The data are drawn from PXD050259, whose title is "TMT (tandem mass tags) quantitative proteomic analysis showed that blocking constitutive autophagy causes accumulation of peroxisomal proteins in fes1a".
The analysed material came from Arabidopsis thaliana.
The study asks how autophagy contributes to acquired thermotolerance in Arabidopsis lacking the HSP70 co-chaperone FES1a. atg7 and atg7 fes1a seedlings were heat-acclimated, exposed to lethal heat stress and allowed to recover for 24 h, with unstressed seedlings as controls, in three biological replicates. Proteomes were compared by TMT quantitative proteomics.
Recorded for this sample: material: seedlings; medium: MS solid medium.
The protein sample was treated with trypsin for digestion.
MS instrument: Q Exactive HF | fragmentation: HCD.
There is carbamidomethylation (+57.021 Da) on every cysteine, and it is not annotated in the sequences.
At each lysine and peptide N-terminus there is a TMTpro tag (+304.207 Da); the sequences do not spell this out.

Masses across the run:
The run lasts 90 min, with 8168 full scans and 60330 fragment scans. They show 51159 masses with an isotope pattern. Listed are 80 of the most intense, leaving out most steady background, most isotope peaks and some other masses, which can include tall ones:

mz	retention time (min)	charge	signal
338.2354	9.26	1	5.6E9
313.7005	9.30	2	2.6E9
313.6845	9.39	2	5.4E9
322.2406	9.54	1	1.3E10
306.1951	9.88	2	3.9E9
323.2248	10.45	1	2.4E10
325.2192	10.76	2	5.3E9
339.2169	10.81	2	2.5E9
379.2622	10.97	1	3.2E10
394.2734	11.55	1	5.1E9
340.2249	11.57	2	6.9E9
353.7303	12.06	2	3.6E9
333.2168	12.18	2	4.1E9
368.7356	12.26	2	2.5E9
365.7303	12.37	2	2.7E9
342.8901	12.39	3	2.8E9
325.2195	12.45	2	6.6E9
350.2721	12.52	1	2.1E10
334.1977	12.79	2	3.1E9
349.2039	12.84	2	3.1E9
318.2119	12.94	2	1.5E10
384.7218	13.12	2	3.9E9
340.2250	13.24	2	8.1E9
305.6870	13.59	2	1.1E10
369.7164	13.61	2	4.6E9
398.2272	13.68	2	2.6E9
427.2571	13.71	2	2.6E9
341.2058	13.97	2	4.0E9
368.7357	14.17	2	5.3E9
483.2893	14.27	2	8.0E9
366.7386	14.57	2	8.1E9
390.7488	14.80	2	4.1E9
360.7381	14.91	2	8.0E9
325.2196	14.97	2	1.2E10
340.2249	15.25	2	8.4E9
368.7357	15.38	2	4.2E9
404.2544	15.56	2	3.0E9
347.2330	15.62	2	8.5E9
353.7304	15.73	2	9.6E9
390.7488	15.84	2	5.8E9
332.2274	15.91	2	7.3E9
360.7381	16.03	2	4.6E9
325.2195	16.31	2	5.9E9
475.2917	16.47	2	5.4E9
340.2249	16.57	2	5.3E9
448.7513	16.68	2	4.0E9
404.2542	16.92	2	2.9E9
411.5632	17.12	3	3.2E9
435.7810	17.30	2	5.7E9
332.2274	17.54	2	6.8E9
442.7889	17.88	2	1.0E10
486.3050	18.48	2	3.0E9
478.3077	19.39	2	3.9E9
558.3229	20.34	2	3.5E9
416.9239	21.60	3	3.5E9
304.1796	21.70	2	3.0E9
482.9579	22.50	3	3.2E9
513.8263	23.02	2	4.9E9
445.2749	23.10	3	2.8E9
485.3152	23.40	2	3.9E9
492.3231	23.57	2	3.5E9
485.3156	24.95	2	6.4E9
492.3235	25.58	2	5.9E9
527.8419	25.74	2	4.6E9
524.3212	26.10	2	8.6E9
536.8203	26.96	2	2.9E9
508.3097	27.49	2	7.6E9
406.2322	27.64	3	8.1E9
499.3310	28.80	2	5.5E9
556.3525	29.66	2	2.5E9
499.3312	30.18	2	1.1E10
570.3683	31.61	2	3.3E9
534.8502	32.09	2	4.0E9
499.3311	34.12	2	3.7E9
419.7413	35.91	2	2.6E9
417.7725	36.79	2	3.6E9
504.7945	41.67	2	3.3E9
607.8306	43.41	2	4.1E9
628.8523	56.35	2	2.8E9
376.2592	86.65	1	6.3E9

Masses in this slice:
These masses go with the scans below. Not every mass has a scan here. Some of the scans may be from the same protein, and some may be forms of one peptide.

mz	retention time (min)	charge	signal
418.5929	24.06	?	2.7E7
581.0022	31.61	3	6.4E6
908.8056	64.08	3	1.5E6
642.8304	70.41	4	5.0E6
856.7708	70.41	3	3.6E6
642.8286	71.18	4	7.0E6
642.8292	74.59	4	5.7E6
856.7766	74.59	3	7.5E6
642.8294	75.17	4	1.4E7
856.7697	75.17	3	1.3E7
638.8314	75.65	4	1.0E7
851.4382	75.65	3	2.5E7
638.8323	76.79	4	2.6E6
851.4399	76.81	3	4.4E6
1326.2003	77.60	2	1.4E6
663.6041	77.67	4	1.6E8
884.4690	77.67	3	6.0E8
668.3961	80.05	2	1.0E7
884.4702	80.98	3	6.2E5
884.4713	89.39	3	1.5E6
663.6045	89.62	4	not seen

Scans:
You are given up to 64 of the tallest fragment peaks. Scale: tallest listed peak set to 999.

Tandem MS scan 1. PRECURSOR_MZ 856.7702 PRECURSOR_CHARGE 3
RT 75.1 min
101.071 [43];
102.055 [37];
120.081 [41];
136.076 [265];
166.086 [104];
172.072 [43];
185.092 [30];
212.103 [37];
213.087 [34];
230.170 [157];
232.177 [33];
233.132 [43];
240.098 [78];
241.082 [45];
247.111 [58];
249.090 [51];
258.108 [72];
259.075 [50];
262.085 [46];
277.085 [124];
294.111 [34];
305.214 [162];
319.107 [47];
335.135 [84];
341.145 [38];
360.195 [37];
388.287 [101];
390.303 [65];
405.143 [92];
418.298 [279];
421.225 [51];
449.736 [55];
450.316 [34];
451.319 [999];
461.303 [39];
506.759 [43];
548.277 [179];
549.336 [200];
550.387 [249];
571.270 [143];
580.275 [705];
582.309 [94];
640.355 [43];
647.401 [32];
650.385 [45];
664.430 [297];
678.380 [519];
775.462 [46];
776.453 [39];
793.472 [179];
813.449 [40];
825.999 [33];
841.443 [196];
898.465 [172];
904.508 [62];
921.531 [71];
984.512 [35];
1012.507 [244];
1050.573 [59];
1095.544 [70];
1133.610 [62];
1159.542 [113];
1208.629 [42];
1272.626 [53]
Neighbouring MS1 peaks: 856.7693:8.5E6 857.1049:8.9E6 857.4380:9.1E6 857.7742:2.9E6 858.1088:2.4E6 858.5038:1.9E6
Possible identities: {"LMEYGNM[Oxidation]LVM[Oxidation]EQENVK": "99%"}
Annotated peaks: y1 at 451.319, b3 at 678.380, y3 at 664.430, b1 at 418.298, immonium Y at 136.076, y2 at 550.387, b6 at 1012.507, b2 at 549.336, b4 at 841.443, y4 at 793.472, b5 at 898.465, tag ion at 305.214, internal M[Oxidation]E at 277.085, b7 at 1159.542, internal M[Oxidation]EQ at 405.143, internal YGN at 335.135, internal EQ-H2O at 240.098, internal EQ at 258.108, y5 at 921.531, b7-CH4SO at 1095.544, a1 at 390.303, y7-CH4SO at 1133.610, y5-NH3 at 904.508, y6 at 1050.573, internal VM[Oxidation] at 247.111, b8 at 1272.626, internal M[Oxidation]E-CO at 249.090, internal M[Oxidation]E-H2O at 259.075, internal GNM[Oxidation] at 319.107, y4-H2O at 775.462, internal NM[Oxidation] at 262.085, a3 at 650.385, immonium Q at 101.071, internal GN at 172.072, b8-CH4SO at 1208.629, a4 at 813.449, y4-NH3 at 776.453, internal M[Oxidation]LV at 360.195, immonium E at 102.055, a6 at 984.512, y3-NH3 at 647.401

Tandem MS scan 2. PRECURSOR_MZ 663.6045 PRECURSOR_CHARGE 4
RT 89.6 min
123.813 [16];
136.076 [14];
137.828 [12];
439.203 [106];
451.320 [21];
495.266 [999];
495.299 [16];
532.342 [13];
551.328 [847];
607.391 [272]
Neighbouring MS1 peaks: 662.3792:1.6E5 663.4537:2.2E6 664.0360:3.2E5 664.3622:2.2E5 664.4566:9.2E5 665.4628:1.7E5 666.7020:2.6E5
Possible identities: {"VQLAETYLSQAALGDANADAIGR": "60%", "none of these": "40%"}
Annotated peaks: immonium Y at 136.076, b2 at 532.342

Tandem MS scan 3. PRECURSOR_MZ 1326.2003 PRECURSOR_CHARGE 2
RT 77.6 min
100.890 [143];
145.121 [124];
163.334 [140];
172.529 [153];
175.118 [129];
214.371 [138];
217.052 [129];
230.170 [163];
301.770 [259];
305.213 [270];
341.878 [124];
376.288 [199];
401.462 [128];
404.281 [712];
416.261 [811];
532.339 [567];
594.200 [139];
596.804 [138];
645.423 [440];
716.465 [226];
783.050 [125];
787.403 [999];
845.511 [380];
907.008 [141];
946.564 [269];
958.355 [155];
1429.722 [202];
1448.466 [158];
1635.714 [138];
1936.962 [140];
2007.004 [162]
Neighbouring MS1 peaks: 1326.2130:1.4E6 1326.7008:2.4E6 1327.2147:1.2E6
Possible identities: {"VQLAETYLSQAALGDANADAIGR": "90%"}
Annotated peaks: y8 at 787.403, y4 at 416.261, b1 at 404.281, b2 at 532.339, b3 at 645.423, b5 at 845.511, tag ion at 305.213, b4 at 716.465, a1 at 376.288, y1 at 175.118

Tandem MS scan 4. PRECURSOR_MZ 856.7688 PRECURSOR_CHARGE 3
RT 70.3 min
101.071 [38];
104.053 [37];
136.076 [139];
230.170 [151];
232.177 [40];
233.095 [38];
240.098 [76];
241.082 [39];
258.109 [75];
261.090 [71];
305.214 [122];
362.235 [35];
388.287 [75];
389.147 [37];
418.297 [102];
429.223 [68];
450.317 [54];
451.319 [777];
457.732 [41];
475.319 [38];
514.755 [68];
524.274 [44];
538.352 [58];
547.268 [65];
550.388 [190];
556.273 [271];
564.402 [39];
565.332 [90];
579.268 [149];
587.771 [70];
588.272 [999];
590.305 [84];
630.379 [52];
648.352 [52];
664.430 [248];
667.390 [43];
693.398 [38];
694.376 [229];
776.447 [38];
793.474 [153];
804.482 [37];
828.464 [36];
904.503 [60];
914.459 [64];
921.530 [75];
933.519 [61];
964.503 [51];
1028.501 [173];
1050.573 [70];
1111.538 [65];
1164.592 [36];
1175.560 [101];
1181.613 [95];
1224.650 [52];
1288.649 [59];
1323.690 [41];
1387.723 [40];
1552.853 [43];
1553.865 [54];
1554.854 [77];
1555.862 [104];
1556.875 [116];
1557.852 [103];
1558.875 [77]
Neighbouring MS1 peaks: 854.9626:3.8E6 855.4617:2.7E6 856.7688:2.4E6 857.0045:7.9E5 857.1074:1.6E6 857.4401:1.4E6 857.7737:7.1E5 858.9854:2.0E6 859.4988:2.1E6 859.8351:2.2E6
The same precursor as scan 1, but 5 min earlier. A modification may sit on another residue here, which would move the fragments between the two sites. The peaks in common include that scan's b1, y1, y2, y3, y4, y5 and y6.
Possible identities: {"LM[Oxidation]EYGNM[Oxidation]LVMEQENVK": "99%"}
Annotated peaks: y1 at 451.319, y3 at 664.430, b3 at 694.376, y2 at 550.388, b6 at 1028.501, y4 at 793.474, immonium Y at 136.076, tag ion at 305.214, b1 at 418.297, y7 at 1181.613, b2 at 565.332, internal EQ-H2O at 240.098, internal EQ at 258.109, y5 at 921.530, internal ME at 261.090, y6 at 1050.573, b7-CH4SO at 1111.538, b5 at 914.459, y5-NH3 at 904.503, b3-CH4SO at 630.379, b6-CH4SO at 964.503, b9-CH4SO at 1323.690, immonium Q at 101.071, internal ME-CO at 233.095, y4-NH3 at 776.447, immonium M at 104.053, internal MEQ at 389.147, y7-NH3 at 1164.592

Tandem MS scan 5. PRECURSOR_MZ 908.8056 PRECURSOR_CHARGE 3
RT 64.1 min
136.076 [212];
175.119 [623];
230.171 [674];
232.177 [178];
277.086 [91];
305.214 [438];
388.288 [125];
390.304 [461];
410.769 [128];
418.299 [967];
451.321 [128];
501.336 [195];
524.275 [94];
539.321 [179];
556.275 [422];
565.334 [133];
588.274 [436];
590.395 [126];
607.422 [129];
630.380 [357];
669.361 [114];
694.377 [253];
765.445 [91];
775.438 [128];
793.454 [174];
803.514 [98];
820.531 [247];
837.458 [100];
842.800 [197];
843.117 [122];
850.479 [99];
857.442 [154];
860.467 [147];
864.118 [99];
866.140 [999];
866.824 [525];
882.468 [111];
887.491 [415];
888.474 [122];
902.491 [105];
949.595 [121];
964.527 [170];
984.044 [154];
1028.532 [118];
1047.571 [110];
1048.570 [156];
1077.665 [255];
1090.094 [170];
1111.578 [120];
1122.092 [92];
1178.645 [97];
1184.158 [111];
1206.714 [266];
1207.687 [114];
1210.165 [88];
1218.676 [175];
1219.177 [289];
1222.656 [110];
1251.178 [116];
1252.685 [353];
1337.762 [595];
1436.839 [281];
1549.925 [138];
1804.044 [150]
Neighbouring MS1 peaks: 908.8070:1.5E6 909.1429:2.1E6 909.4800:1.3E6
Relative to scan 1, this peptide measures about 156.11 Da heavier. Recurring here: scan 1's b1. Shifted by that mass: scan 1's y1 to 607.422 (y2 here), y3 to 820.531 (y4 here).
Possible identities: {"LM[Oxidation]EYGNM[Oxidation]LVMEQENVKR": "99%"}
Annotated peaks: b1 at 418.299, y1 at 175.119, a1 at 390.304, tag ion at 305.214, b3-CH4SO at 630.380, b3 at 694.377, y4 at 820.531, immonium Y at 136.076, b2-CH4SO at 501.336, y6++ at 539.321, b4 at 857.442, b2 at 565.334, y2 at 607.422, y4++ at 410.769, y10++ at 775.438, y2-NH3 at 590.395, y8++ at 669.361

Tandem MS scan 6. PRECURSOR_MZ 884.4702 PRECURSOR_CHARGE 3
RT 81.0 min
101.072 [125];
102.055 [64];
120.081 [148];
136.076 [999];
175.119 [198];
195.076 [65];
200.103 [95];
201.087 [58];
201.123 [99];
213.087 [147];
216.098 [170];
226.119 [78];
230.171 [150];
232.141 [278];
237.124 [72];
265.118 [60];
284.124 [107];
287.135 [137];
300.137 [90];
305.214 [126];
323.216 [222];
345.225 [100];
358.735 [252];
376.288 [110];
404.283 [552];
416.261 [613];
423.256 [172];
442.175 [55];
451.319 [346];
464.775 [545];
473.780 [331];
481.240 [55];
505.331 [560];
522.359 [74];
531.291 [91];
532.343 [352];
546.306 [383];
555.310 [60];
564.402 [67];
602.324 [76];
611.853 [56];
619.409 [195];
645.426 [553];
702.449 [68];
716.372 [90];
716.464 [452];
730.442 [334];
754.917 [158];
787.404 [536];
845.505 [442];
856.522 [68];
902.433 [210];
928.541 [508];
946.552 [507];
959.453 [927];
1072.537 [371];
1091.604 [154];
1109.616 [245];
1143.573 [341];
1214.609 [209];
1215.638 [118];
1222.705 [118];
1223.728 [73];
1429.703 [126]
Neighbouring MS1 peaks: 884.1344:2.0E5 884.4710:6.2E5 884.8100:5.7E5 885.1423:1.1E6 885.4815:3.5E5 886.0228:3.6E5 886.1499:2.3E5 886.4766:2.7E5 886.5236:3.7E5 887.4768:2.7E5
The same neutral mass as scan 3, in a different charge state, but 3 min later. The peaks in common include scan 3's b1, b2, b3, b4, b5, y1, y4 and y8.
Possible identities: {"VQLAETYLSQAALGDANADAIGR": "99%"}
Annotated peaks: immonium Y at 136.076, y10 at 959.453, y4 at 416.261, b3 at 645.426, b1 at 404.283, y8 at 787.404, b6-H2O at 928.541, b6 at 946.552, b4 at 716.464, b5 at 845.505, y11 at 1072.537, b2 at 532.343, y12 at 1143.573, y2 at 232.141, b7 at 1109.616, y9 at 902.433, y13 at 1214.609, y1 at 175.119, internal SQ at 216.098, b7-H2O at 1091.604, internal SQA at 287.135, y15 at 1429.703, tag ion at 305.214, immonium Q at 101.072, b8 at 1222.705, a1 at 376.288, y3 at 345.225, internal LS at 201.123, internal QA at 200.103, y5 at 531.291, y7 at 716.372, y6 at 602.324, internal TY-CO at 237.124, immonium E at 102.055, internal TY at 265.118, internal AE at 201.087

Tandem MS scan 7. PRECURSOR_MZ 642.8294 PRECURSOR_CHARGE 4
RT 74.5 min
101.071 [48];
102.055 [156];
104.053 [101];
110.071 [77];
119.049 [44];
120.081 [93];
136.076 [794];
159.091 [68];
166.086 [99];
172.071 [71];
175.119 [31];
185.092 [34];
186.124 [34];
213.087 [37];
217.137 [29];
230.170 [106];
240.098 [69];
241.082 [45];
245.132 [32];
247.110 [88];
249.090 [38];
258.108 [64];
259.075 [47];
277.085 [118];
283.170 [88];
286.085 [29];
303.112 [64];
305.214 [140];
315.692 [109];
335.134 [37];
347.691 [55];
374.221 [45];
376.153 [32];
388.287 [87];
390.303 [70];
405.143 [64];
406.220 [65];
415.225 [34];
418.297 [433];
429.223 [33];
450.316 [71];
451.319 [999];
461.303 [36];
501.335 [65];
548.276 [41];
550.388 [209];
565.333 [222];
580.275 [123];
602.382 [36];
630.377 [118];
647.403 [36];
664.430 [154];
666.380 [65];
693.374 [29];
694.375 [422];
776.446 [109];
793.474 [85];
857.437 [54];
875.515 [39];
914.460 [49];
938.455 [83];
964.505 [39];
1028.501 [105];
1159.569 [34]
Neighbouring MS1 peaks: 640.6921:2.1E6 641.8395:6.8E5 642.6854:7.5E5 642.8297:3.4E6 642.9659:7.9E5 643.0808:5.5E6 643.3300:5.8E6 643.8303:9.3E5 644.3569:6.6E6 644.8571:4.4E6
The same neutral mass as scan 1, at another charge. A modification may sit on another residue here, which would move the fragments between the two sites. Shared peaks include scan 1's b1, y1, y2, y3 and y4.
Possible identities: {"LM[Oxidation]EYGNMLVM[Oxidation]EQENVK": "95%", "LM[Oxidation]EYGNM[Oxidation]LVMEQENVK": "5%"}
Annotated peaks (best match): y1 at 451.319, immonium Y at 136.076, b1 at 418.297, b3 at 694.375, b2 at 565.333, y2 at 550.388, immonium E at 102.055, y3 at 664.430, tag ion at 305.214, b3-CH4SO at 630.377, internal M[Oxidation]E at 277.085, y4-NH3 at 776.446, b6 at 1028.501, immonium M at 104.053, internal VM[Oxidation] at 247.110, y4 at 793.474, internal GN at 172.071, a1 at 390.303, internal EQ-H2O at 240.098, b2-CH4SO at 501.335, a3 at 666.380, internal EQ at 258.108, internal M[Oxidation]EQ at 405.143, internal GNM at 303.112, b4 at 857.437, b5 at 914.460, immonium Q at 101.071, internal M[Oxidation]E-H2O at 259.075, b6-CH4SO at 964.505, internal M[Oxidation]E-CO at 249.090, internal YGN at 335.134, y3-NH3 at 647.403, internal VM[Oxidation]E at 376.153, internal ML at 245.132, internal ML-CO at 217.137

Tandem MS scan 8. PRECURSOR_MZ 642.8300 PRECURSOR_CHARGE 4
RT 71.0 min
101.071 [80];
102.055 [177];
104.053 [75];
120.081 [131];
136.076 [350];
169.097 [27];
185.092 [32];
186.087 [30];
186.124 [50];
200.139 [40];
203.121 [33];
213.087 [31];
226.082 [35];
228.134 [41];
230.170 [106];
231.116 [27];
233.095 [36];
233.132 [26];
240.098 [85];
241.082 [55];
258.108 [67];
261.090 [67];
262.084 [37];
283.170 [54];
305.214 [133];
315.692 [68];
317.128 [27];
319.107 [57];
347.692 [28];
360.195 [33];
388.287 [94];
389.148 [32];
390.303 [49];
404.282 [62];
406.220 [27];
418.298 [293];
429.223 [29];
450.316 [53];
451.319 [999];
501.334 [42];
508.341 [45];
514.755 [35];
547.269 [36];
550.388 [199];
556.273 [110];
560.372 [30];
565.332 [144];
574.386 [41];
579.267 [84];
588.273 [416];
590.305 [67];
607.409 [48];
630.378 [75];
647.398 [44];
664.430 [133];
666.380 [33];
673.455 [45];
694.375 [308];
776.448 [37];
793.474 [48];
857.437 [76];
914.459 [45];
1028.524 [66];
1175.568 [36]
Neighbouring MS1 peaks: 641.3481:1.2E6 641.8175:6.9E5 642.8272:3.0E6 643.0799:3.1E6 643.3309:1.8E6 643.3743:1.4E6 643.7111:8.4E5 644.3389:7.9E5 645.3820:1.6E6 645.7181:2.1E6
Same neutral mass as scan 1, at another charge, but 4 min earlier. A modification may sit on another residue here, which would move the fragments between the two sites. Shared peaks include scan 1's b1, y1, y2, y3 and y4.
Possible identities: {"LM[Oxidation]EYGNM[Oxidation]LVMEQENVK": "95%"}
Annotated peaks: y1 at 451.319, immonium Y at 136.076, b3 at 694.375, b1 at 418.298, y2 at 550.388, immonium E at 102.055, b2 at 565.332, tag ion at 305.214, y3 at 664.430, internal EQ-H2O at 240.098, immonium Q at 101.071, b4 at 857.437, b3-CH4SO at 630.378, immonium M at 104.053, internal ME at 261.090, internal EQ at 258.108, internal GNM[Oxidation] at 319.107, a1 at 390.303, y4 at 793.474, b5 at 914.459, y3-NH3 at 647.398, b2-CH4SO at 501.334, internal NM[Oxidation] at 262.084, y4-NH3 at 776.448, internal ME-CO at 233.095, internal VM-CO at 203.121, internal M[Oxidation]LV at 360.195, a3 at 666.380, internal MEQ at 389.148, internal VM at 231.116

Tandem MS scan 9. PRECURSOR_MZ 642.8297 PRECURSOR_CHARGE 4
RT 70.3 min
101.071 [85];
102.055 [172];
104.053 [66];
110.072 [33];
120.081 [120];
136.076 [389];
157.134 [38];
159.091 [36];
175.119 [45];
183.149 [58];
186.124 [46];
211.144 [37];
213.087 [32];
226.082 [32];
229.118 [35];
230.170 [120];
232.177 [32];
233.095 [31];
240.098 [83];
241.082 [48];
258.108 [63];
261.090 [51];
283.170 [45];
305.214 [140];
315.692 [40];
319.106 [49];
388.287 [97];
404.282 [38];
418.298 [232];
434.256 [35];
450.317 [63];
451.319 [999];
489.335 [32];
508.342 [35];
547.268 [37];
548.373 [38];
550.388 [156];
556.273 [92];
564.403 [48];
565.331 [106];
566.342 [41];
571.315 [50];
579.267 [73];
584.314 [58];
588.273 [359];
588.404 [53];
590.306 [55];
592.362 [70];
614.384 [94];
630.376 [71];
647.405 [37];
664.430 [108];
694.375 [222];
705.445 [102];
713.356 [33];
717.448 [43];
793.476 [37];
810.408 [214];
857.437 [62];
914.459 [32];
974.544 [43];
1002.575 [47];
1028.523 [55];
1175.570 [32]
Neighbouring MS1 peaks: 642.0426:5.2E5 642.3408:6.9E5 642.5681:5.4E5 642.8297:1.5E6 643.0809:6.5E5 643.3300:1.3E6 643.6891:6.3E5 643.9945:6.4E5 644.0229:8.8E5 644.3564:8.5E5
The same neutral mass as scan 1, at another charge, but 5 min earlier. A modification may sit on another residue here, which would move the fragments between the two sites. Recurring here: scan 1's b1, y1, y2, y3 and y4.
Possible identities: {"LM[Oxidation]EYGNM[Oxidation]LVMEQENVK": "95%"}
Annotated peaks: y1 at 451.319, immonium Y at 136.076, b1 at 418.298, b3 at 694.375, immonium E at 102.055, y2 at 550.388, tag ion at 305.214, y3 at 664.430, b2 at 565.331, immonium Q at 101.071, internal EQ-H2O at 240.098, b3-CH4SO at 630.376, immonium M at 104.053, internal EQ at 258.108, b4 at 857.437, internal ME at 261.090, internal GNM[Oxidation] at 319.106, y3-NH3 at 647.405, y4 at 793.476, b5 at 914.459, internal ME-CO at 233.095

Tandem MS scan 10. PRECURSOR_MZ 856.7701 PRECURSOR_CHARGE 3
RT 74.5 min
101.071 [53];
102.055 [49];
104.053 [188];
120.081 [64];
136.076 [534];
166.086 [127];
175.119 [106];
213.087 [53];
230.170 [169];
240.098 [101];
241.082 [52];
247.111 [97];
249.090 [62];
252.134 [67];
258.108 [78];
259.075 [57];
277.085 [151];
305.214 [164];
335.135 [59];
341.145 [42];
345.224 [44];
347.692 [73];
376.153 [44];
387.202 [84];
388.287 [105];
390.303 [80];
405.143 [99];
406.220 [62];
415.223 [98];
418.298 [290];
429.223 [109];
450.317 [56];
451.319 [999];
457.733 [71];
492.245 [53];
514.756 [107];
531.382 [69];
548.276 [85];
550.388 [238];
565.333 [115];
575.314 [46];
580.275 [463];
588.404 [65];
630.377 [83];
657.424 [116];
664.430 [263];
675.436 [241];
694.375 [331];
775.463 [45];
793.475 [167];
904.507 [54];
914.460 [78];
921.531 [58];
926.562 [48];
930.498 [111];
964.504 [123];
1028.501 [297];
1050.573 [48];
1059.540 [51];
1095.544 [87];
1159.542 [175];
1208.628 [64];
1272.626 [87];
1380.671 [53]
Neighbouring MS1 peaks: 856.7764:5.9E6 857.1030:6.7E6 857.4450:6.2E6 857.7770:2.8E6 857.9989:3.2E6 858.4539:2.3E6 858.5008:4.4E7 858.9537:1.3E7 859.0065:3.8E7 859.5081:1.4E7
The same neutral mass as scan 7, at another charge and at about the same time. Shared peaks include scan 7's b2, b3, b5, b6, y1, y2, y3 and y4.
Possible identities: {"LM[Oxidation]EYGNMLVM[Oxidation]EQENVK": "99%"}
Annotated peaks: y1 at 451.319, immonium Y at 136.076, b3 at 694.375, b6 at 1028.501, b1 at 418.298, y3 at 664.430, y2 at 550.388, immonium M at 104.053, b7 at 1159.542, y4 at 793.475, tag ion at 305.214, internal M[Oxidation]E at 277.085, b6-CH4SO at 964.504, b2 at 565.333, internal EQ-H2O at 240.098, internal M[Oxidation]EQ at 405.143, internal VM[Oxidation] at 247.111, b7-CH4SO at 1095.544, b8 at 1272.626, b3-CH4SO at 630.377, a1 at 390.303, b5 at 914.460, internal EQ at 258.108, b8-CH4SO at 1208.628, internal M[Oxidation]E-CO at 249.090, internal YGN at 335.135, y5 at 921.531, internal M[Oxidation]E-H2O at 259.075, y5-NH3 at 904.507, immonium Q at 101.071, immonium E at 102.055, y6 at 1050.573, y4-H2O at 775.463, internal VM[Oxidation]E at 376.153
Another precursor seems to contribute: LIGSPPGYVGYTEGGQLTEAVR [z=3] - y1 at 175.119, y3 at 345.224, b2 at 531.382, y5 at 575.314, b3 at 588.404, b4 at 675.436, b7 at 926.562, y9 at 930.498, y10 at 1059.540, y13 at 1380.671

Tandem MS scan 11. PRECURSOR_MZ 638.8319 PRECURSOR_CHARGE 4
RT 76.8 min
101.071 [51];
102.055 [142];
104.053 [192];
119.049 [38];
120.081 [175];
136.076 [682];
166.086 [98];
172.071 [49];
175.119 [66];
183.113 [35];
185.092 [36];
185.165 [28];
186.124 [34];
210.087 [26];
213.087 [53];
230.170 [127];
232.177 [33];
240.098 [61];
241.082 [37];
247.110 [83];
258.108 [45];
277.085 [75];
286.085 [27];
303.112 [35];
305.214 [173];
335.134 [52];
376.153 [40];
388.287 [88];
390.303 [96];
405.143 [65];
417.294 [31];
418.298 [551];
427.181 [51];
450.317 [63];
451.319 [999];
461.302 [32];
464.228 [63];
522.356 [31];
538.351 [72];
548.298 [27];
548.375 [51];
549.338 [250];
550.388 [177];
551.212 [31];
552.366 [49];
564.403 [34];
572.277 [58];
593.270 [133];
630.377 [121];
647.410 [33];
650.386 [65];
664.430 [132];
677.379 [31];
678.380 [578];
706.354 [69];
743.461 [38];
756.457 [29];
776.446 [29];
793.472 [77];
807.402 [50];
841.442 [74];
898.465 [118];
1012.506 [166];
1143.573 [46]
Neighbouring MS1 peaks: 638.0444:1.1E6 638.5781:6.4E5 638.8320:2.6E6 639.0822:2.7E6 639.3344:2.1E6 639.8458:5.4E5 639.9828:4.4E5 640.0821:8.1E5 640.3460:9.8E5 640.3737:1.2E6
Compared with scan 4, the neutral mass is about 15.99 Da lighter. Shared peaks include scan 4's b1, y1, y2, y3 and y4. Shifted by that mass: scan 4's b2 to 549.338, b3 to 678.380, b5 to 898.465, b6 to 1012.506.
Possible identities: {"LMEYGNMLVM[Oxidation]EQENVK": "90%", "LMEYGNM[Oxidation]LVMEQENVK": "10%"}
Annotated peaks (best match): y1 at 451.319, immonium Y at 136.076, b3 at 678.380, b1 at 418.298, b2 at 549.338, immonium M at 104.053, y2 at 550.388, tag ion at 305.214, b6 at 1012.506, immonium E at 102.055, y3 at 664.430, b5 at 898.465, a1 at 390.303, internal VM[Oxidation] at 247.110, y4 at 793.472, internal M[Oxidation]E at 277.085, b4 at 841.442, internal M[Oxidation]EQ at 405.143, a3 at 650.386, internal EQ-H2O at 240.098, internal YGN at 335.134, immonium Q at 101.071, internal GN at 172.071, internal EQ at 258.108, internal VM[Oxidation]E at 376.153, internal GNM at 303.112, y3-NH3 at 647.410, y4-NH3 at 776.446

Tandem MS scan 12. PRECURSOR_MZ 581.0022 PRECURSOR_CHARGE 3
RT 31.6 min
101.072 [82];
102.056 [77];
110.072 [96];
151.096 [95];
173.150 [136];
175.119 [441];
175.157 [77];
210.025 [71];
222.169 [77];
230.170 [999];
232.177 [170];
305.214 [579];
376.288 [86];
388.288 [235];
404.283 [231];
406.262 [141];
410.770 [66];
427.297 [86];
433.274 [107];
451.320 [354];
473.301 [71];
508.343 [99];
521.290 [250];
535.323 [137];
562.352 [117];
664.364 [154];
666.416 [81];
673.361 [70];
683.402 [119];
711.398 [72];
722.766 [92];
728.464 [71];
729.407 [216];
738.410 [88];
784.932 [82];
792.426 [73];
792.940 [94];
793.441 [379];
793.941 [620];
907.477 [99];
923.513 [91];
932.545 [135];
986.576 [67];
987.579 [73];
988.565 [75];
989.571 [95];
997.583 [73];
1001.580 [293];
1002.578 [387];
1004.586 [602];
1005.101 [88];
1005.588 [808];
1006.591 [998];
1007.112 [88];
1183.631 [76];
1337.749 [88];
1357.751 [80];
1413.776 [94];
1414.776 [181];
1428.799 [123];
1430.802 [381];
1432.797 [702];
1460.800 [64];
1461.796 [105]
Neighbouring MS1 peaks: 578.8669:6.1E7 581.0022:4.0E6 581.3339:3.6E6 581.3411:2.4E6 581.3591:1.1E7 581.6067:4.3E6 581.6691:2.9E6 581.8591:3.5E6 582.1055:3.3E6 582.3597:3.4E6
Possible identities: {"VMEQENVKR": "85%", "none of these": "15%"}
Annotated peaks: tag ion at 305.214, y1 at 175.119, b1 at 404.283, b3 at 664.364, b2 at 535.323, y5-NH3 at 932.545, a1 at 376.288, immonium Q at 101.072, immonium E at 102.056, b4 at 792.426, y4++ at 410.770

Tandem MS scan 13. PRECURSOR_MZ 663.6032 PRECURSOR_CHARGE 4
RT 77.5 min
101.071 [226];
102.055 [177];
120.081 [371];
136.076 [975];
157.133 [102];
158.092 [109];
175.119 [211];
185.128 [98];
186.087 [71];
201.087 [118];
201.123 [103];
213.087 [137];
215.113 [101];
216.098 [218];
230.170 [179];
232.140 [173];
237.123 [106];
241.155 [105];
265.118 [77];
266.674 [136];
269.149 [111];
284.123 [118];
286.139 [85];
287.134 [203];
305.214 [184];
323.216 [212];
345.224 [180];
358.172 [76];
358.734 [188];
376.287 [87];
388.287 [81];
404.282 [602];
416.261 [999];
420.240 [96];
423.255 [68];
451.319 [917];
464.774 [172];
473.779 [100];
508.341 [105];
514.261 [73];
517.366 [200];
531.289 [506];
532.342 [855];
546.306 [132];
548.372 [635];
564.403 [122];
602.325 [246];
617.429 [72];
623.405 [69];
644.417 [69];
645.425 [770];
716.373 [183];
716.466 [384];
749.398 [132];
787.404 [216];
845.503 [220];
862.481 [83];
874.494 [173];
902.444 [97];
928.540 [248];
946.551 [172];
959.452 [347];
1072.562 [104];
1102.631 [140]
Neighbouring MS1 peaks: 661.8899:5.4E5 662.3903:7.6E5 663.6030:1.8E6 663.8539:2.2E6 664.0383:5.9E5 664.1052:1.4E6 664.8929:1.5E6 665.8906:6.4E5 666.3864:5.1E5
The same neutral mass as scan 3, at another charge and at about the same time. The peaks in common include scan 3's b1, b2, b3, b4, b5, y1, y4 and y8.
Possible identities: {"VQLAETYLSQAALGDANADAIGR": "99%"}
Annotated peaks: y4 at 416.261, immonium Y at 136.076, b2 at 532.342, b3 at 645.425, b1 at 404.282, y5 at 531.289, b4 at 716.466, y10 at 959.452, b6-H2O at 928.540, y6 at 602.325, immonium Q at 101.071, b5 at 845.503, internal SQ at 216.098, y8 at 787.404, y1 at 175.119, internal SQA at 287.134, tag ion at 305.214, y7 at 716.373, y3 at 345.224, immonium E at 102.055, y2 at 232.140, b6 at 946.551, internal AE at 201.087, y1-NH3 at 158.092, internal TY-CO at 237.123, internal LS at 201.123, internal LA-CO at 157.133, y2-NH3 at 215.113, internal LA at 185.128, a1 at 376.287, internal LGD at 286.139, internal TY at 265.118, internal SQAA at 358.172, y5-NH3 at 514.261, a3 at 617.429, internal AN at 186.087

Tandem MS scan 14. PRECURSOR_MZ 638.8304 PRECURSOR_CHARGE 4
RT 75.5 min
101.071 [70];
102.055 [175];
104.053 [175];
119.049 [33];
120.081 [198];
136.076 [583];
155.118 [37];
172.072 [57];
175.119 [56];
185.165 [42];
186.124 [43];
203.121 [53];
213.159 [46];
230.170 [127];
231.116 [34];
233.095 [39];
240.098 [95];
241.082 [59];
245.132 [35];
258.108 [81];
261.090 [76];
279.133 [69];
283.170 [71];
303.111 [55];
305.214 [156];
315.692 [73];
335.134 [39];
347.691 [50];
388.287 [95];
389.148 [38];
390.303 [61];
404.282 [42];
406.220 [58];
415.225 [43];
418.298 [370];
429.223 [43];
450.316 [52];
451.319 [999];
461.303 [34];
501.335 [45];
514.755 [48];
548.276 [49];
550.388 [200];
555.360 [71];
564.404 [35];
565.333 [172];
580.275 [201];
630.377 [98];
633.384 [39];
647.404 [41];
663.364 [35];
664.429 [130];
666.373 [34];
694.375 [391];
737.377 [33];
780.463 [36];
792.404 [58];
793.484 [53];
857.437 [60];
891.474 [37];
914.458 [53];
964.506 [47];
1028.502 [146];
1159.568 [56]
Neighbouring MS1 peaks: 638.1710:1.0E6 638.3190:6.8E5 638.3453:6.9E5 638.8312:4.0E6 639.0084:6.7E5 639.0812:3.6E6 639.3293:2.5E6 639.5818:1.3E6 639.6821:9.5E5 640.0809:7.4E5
Same precursor as scan 11. A modification may sit on another residue here, which would move the fragments between the two sites. The peaks in common include that scan's b1, y1, y2 and y3.
Possible identities: {"LM[Oxidation]EYGNMLVMEQENVK": "99%"}
Annotated peaks: y1 at 451.319, immonium Y at 136.076, b3 at 694.375, b1 at 418.298, y2 at 550.388, immonium M at 104.053, immonium E at 102.055, b2 at 565.333, tag ion at 305.214, b6 at 1028.502, y3 at 664.429, b3-CH4SO at 630.377, internal EQ-H2O at 240.098, internal EQ at 258.108, internal ME at 261.090, immonium Q at 101.071, a1 at 390.303, b4 at 857.437, internal GN at 172.072, internal GNM at 303.111, b5 at 914.458, internal VM-CO at 203.121, b6-CH4SO at 964.506, internal LV at 213.159, b2-CH4SO at 501.335, internal LV-CO at 185.165, y3-NH3 at 647.404, internal YGN at 335.134, internal ME-CO at 233.095, internal MEQ at 389.148, internal ML at 245.132, internal VM at 231.116, a3 at 666.373

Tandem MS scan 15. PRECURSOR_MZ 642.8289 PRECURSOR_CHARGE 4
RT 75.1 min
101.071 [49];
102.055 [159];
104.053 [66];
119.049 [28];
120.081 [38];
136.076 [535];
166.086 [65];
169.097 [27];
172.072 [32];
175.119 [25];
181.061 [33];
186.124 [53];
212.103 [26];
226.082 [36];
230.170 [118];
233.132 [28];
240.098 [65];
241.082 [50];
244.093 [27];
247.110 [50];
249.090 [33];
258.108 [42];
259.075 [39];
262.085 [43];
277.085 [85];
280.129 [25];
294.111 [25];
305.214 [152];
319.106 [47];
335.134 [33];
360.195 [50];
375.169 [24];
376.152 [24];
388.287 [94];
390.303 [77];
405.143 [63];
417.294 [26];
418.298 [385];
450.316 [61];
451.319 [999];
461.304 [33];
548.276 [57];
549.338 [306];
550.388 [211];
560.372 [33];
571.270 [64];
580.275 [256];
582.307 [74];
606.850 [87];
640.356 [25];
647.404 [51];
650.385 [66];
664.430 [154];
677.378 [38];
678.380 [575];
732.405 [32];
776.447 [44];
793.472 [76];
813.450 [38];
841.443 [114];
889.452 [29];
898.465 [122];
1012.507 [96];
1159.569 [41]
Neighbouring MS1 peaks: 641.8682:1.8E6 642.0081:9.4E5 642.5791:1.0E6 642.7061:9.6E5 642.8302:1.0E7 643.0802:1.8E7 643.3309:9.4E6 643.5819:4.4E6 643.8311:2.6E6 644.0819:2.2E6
The same neutral mass as scan 4, in a different charge state, but 5 min later. A modification may sit on another residue here, which would move the fragments between the two sites. The peaks in common include scan 4's b1, y1, y2, y3 and y4.
Possible identities: {"LMEYGNM[Oxidation]LVM[Oxidation]EQENVK": "99%"}
Annotated peaks: y1 at 451.319, b3 at 678.380, immonium Y at 136.076, b1 at 418.298, b2 at 549.338, y2 at 550.388, immonium E at 102.055, y3 at 664.430, tag ion at 305.214, b5 at 898.465, b4 at 841.443, b6 at 1012.507, internal M[Oxidation]E at 277.085, a1 at 390.303, y4 at 793.472, a3 at 650.385, immonium M at 104.053, internal EQ-H2O at 240.098, internal M[Oxidation]EQ at 405.143, y3-NH3 at 647.404, internal VM[Oxidation] at 247.110, internal M[Oxidation]LV at 360.195, immonium Q at 101.071, internal GNM[Oxidation] at 319.106, y4-NH3 at 776.447, internal NM[Oxidation] at 262.085, internal EQ at 258.108, internal M[Oxidation]E-H2O at 259.075, a4 at 813.450, internal EN-H2O at 226.082, internal YGN at 335.134, internal M[Oxidation]E-CO at 249.090, internal GN at 172.072, internal EN at 244.093, internal NM[Oxidation]L at 375.169, internal VM[Oxidation]E at 376.152

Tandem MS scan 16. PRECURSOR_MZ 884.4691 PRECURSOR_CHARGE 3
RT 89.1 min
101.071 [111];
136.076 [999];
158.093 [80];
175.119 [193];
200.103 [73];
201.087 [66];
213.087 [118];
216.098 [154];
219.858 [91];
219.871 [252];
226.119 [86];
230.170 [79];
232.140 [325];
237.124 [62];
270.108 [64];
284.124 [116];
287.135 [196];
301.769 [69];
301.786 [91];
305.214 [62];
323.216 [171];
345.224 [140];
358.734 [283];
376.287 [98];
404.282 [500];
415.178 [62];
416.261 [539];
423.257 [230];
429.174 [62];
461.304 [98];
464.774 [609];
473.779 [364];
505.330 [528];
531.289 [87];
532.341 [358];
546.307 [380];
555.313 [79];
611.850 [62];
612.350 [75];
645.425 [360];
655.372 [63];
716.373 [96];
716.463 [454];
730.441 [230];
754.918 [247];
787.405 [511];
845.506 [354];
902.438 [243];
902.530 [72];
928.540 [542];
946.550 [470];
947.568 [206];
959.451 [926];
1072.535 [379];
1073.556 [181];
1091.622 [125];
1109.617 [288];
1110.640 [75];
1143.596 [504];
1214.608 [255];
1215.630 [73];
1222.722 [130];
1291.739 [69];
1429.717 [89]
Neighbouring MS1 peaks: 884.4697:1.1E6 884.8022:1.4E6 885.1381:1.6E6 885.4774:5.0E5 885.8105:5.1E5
Same neutral mass as scan 3, at another charge, but 12 min later. Shared peaks include scan 3's b1, b2, b3, b4, b5, y1, y4 and y8.
Possible identities: {"VQLAETYLSQAALGDANADAIGR": "99%"}
Annotated peaks: immonium Y at 136.076, y10 at 959.451, b6-H2O at 928.540, y4 at 416.261, y8 at 787.405, b1 at 404.282, b6 at 946.550, b4 at 716.463, y11 at 1072.535, b3 at 645.425, b2 at 532.341, b5 at 845.506, y2 at 232.140, b7 at 1109.617, y13 at 1214.608, y9 at 902.438, internal SQA at 287.135, y1 at 175.119, internal SQ at 216.098, y3 at 345.224, immonium Q at 101.071, a1 at 376.287, y7 at 716.373, y15 at 1429.717, y5 at 531.289, y1-NH3 at 158.093, internal QA at 200.103, internal AE at 201.087, tag ion at 305.214

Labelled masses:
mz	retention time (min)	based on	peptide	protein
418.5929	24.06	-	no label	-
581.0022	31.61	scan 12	VMEQENVKR	RCA
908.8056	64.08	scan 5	LM[Oxidation]EYGNM[Oxidation]LVMEQENVKR	RCA
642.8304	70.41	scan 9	LM[Oxidation]EYGNM[Oxidation]LVMEQENVK	RCA
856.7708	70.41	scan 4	LM[Oxidation]EYGNM[Oxidation]LVMEQENVK	RCA
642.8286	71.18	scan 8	LM[Oxidation]EYGNM[Oxidation]LVMEQENVK	RCA
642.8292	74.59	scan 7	LM[Oxidation]EYGNMLVM[Oxidation]EQENVK (site uncertain)	RCA
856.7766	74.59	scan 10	LM[Oxidation]EYGNMLVM[Oxidation]EQENVK	RCA
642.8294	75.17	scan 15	LMEYGNM[Oxidation]LVM[Oxidation]EQENVK	RCA
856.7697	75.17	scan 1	LMEYGNM[Oxidation]LVM[Oxidation]EQENVK	RCA
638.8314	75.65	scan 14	LM[Oxidation]EYGNMLVMEQENVK	RCA
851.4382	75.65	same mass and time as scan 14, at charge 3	LM[Oxidation]EYGNMLVMEQENVK	RCA
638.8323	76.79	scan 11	LMEYGNMLVM[Oxidation]EQENVK (site uncertain)	RCA
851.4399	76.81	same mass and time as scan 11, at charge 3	LMEYGNMLVM[Oxidation]EQENVK (site uncertain)	RCA
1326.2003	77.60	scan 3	VQLAETYLSQAALGDANADAIGR	RCA
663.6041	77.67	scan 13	VQLAETYLSQAALGDANADAIGR	RCA
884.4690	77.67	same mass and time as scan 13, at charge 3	VQLAETYLSQAALGDANADAIGR	RCA
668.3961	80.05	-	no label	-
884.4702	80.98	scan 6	VQLAETYLSQAALGDANADAIGR	RCA
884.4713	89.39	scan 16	VQLAETYLSQAALGDANADAIGR	RCA
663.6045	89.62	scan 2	VQLAETYLSQAALGDANADAIGR (uncertain)	RCA, if the peptide is right

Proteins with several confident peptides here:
- Scans 1, 3, 4, 5, 6, 7, 8, 9, 10, 11, 12, 13, 14, 15 and 16: 4 peptides of Ribulose bisphosphate carboxylase/oxygenase activase, chloroplastic (RCA, P10896). These scans cover residues 393-432 of its 474 residues. Scan 2 may belong here too.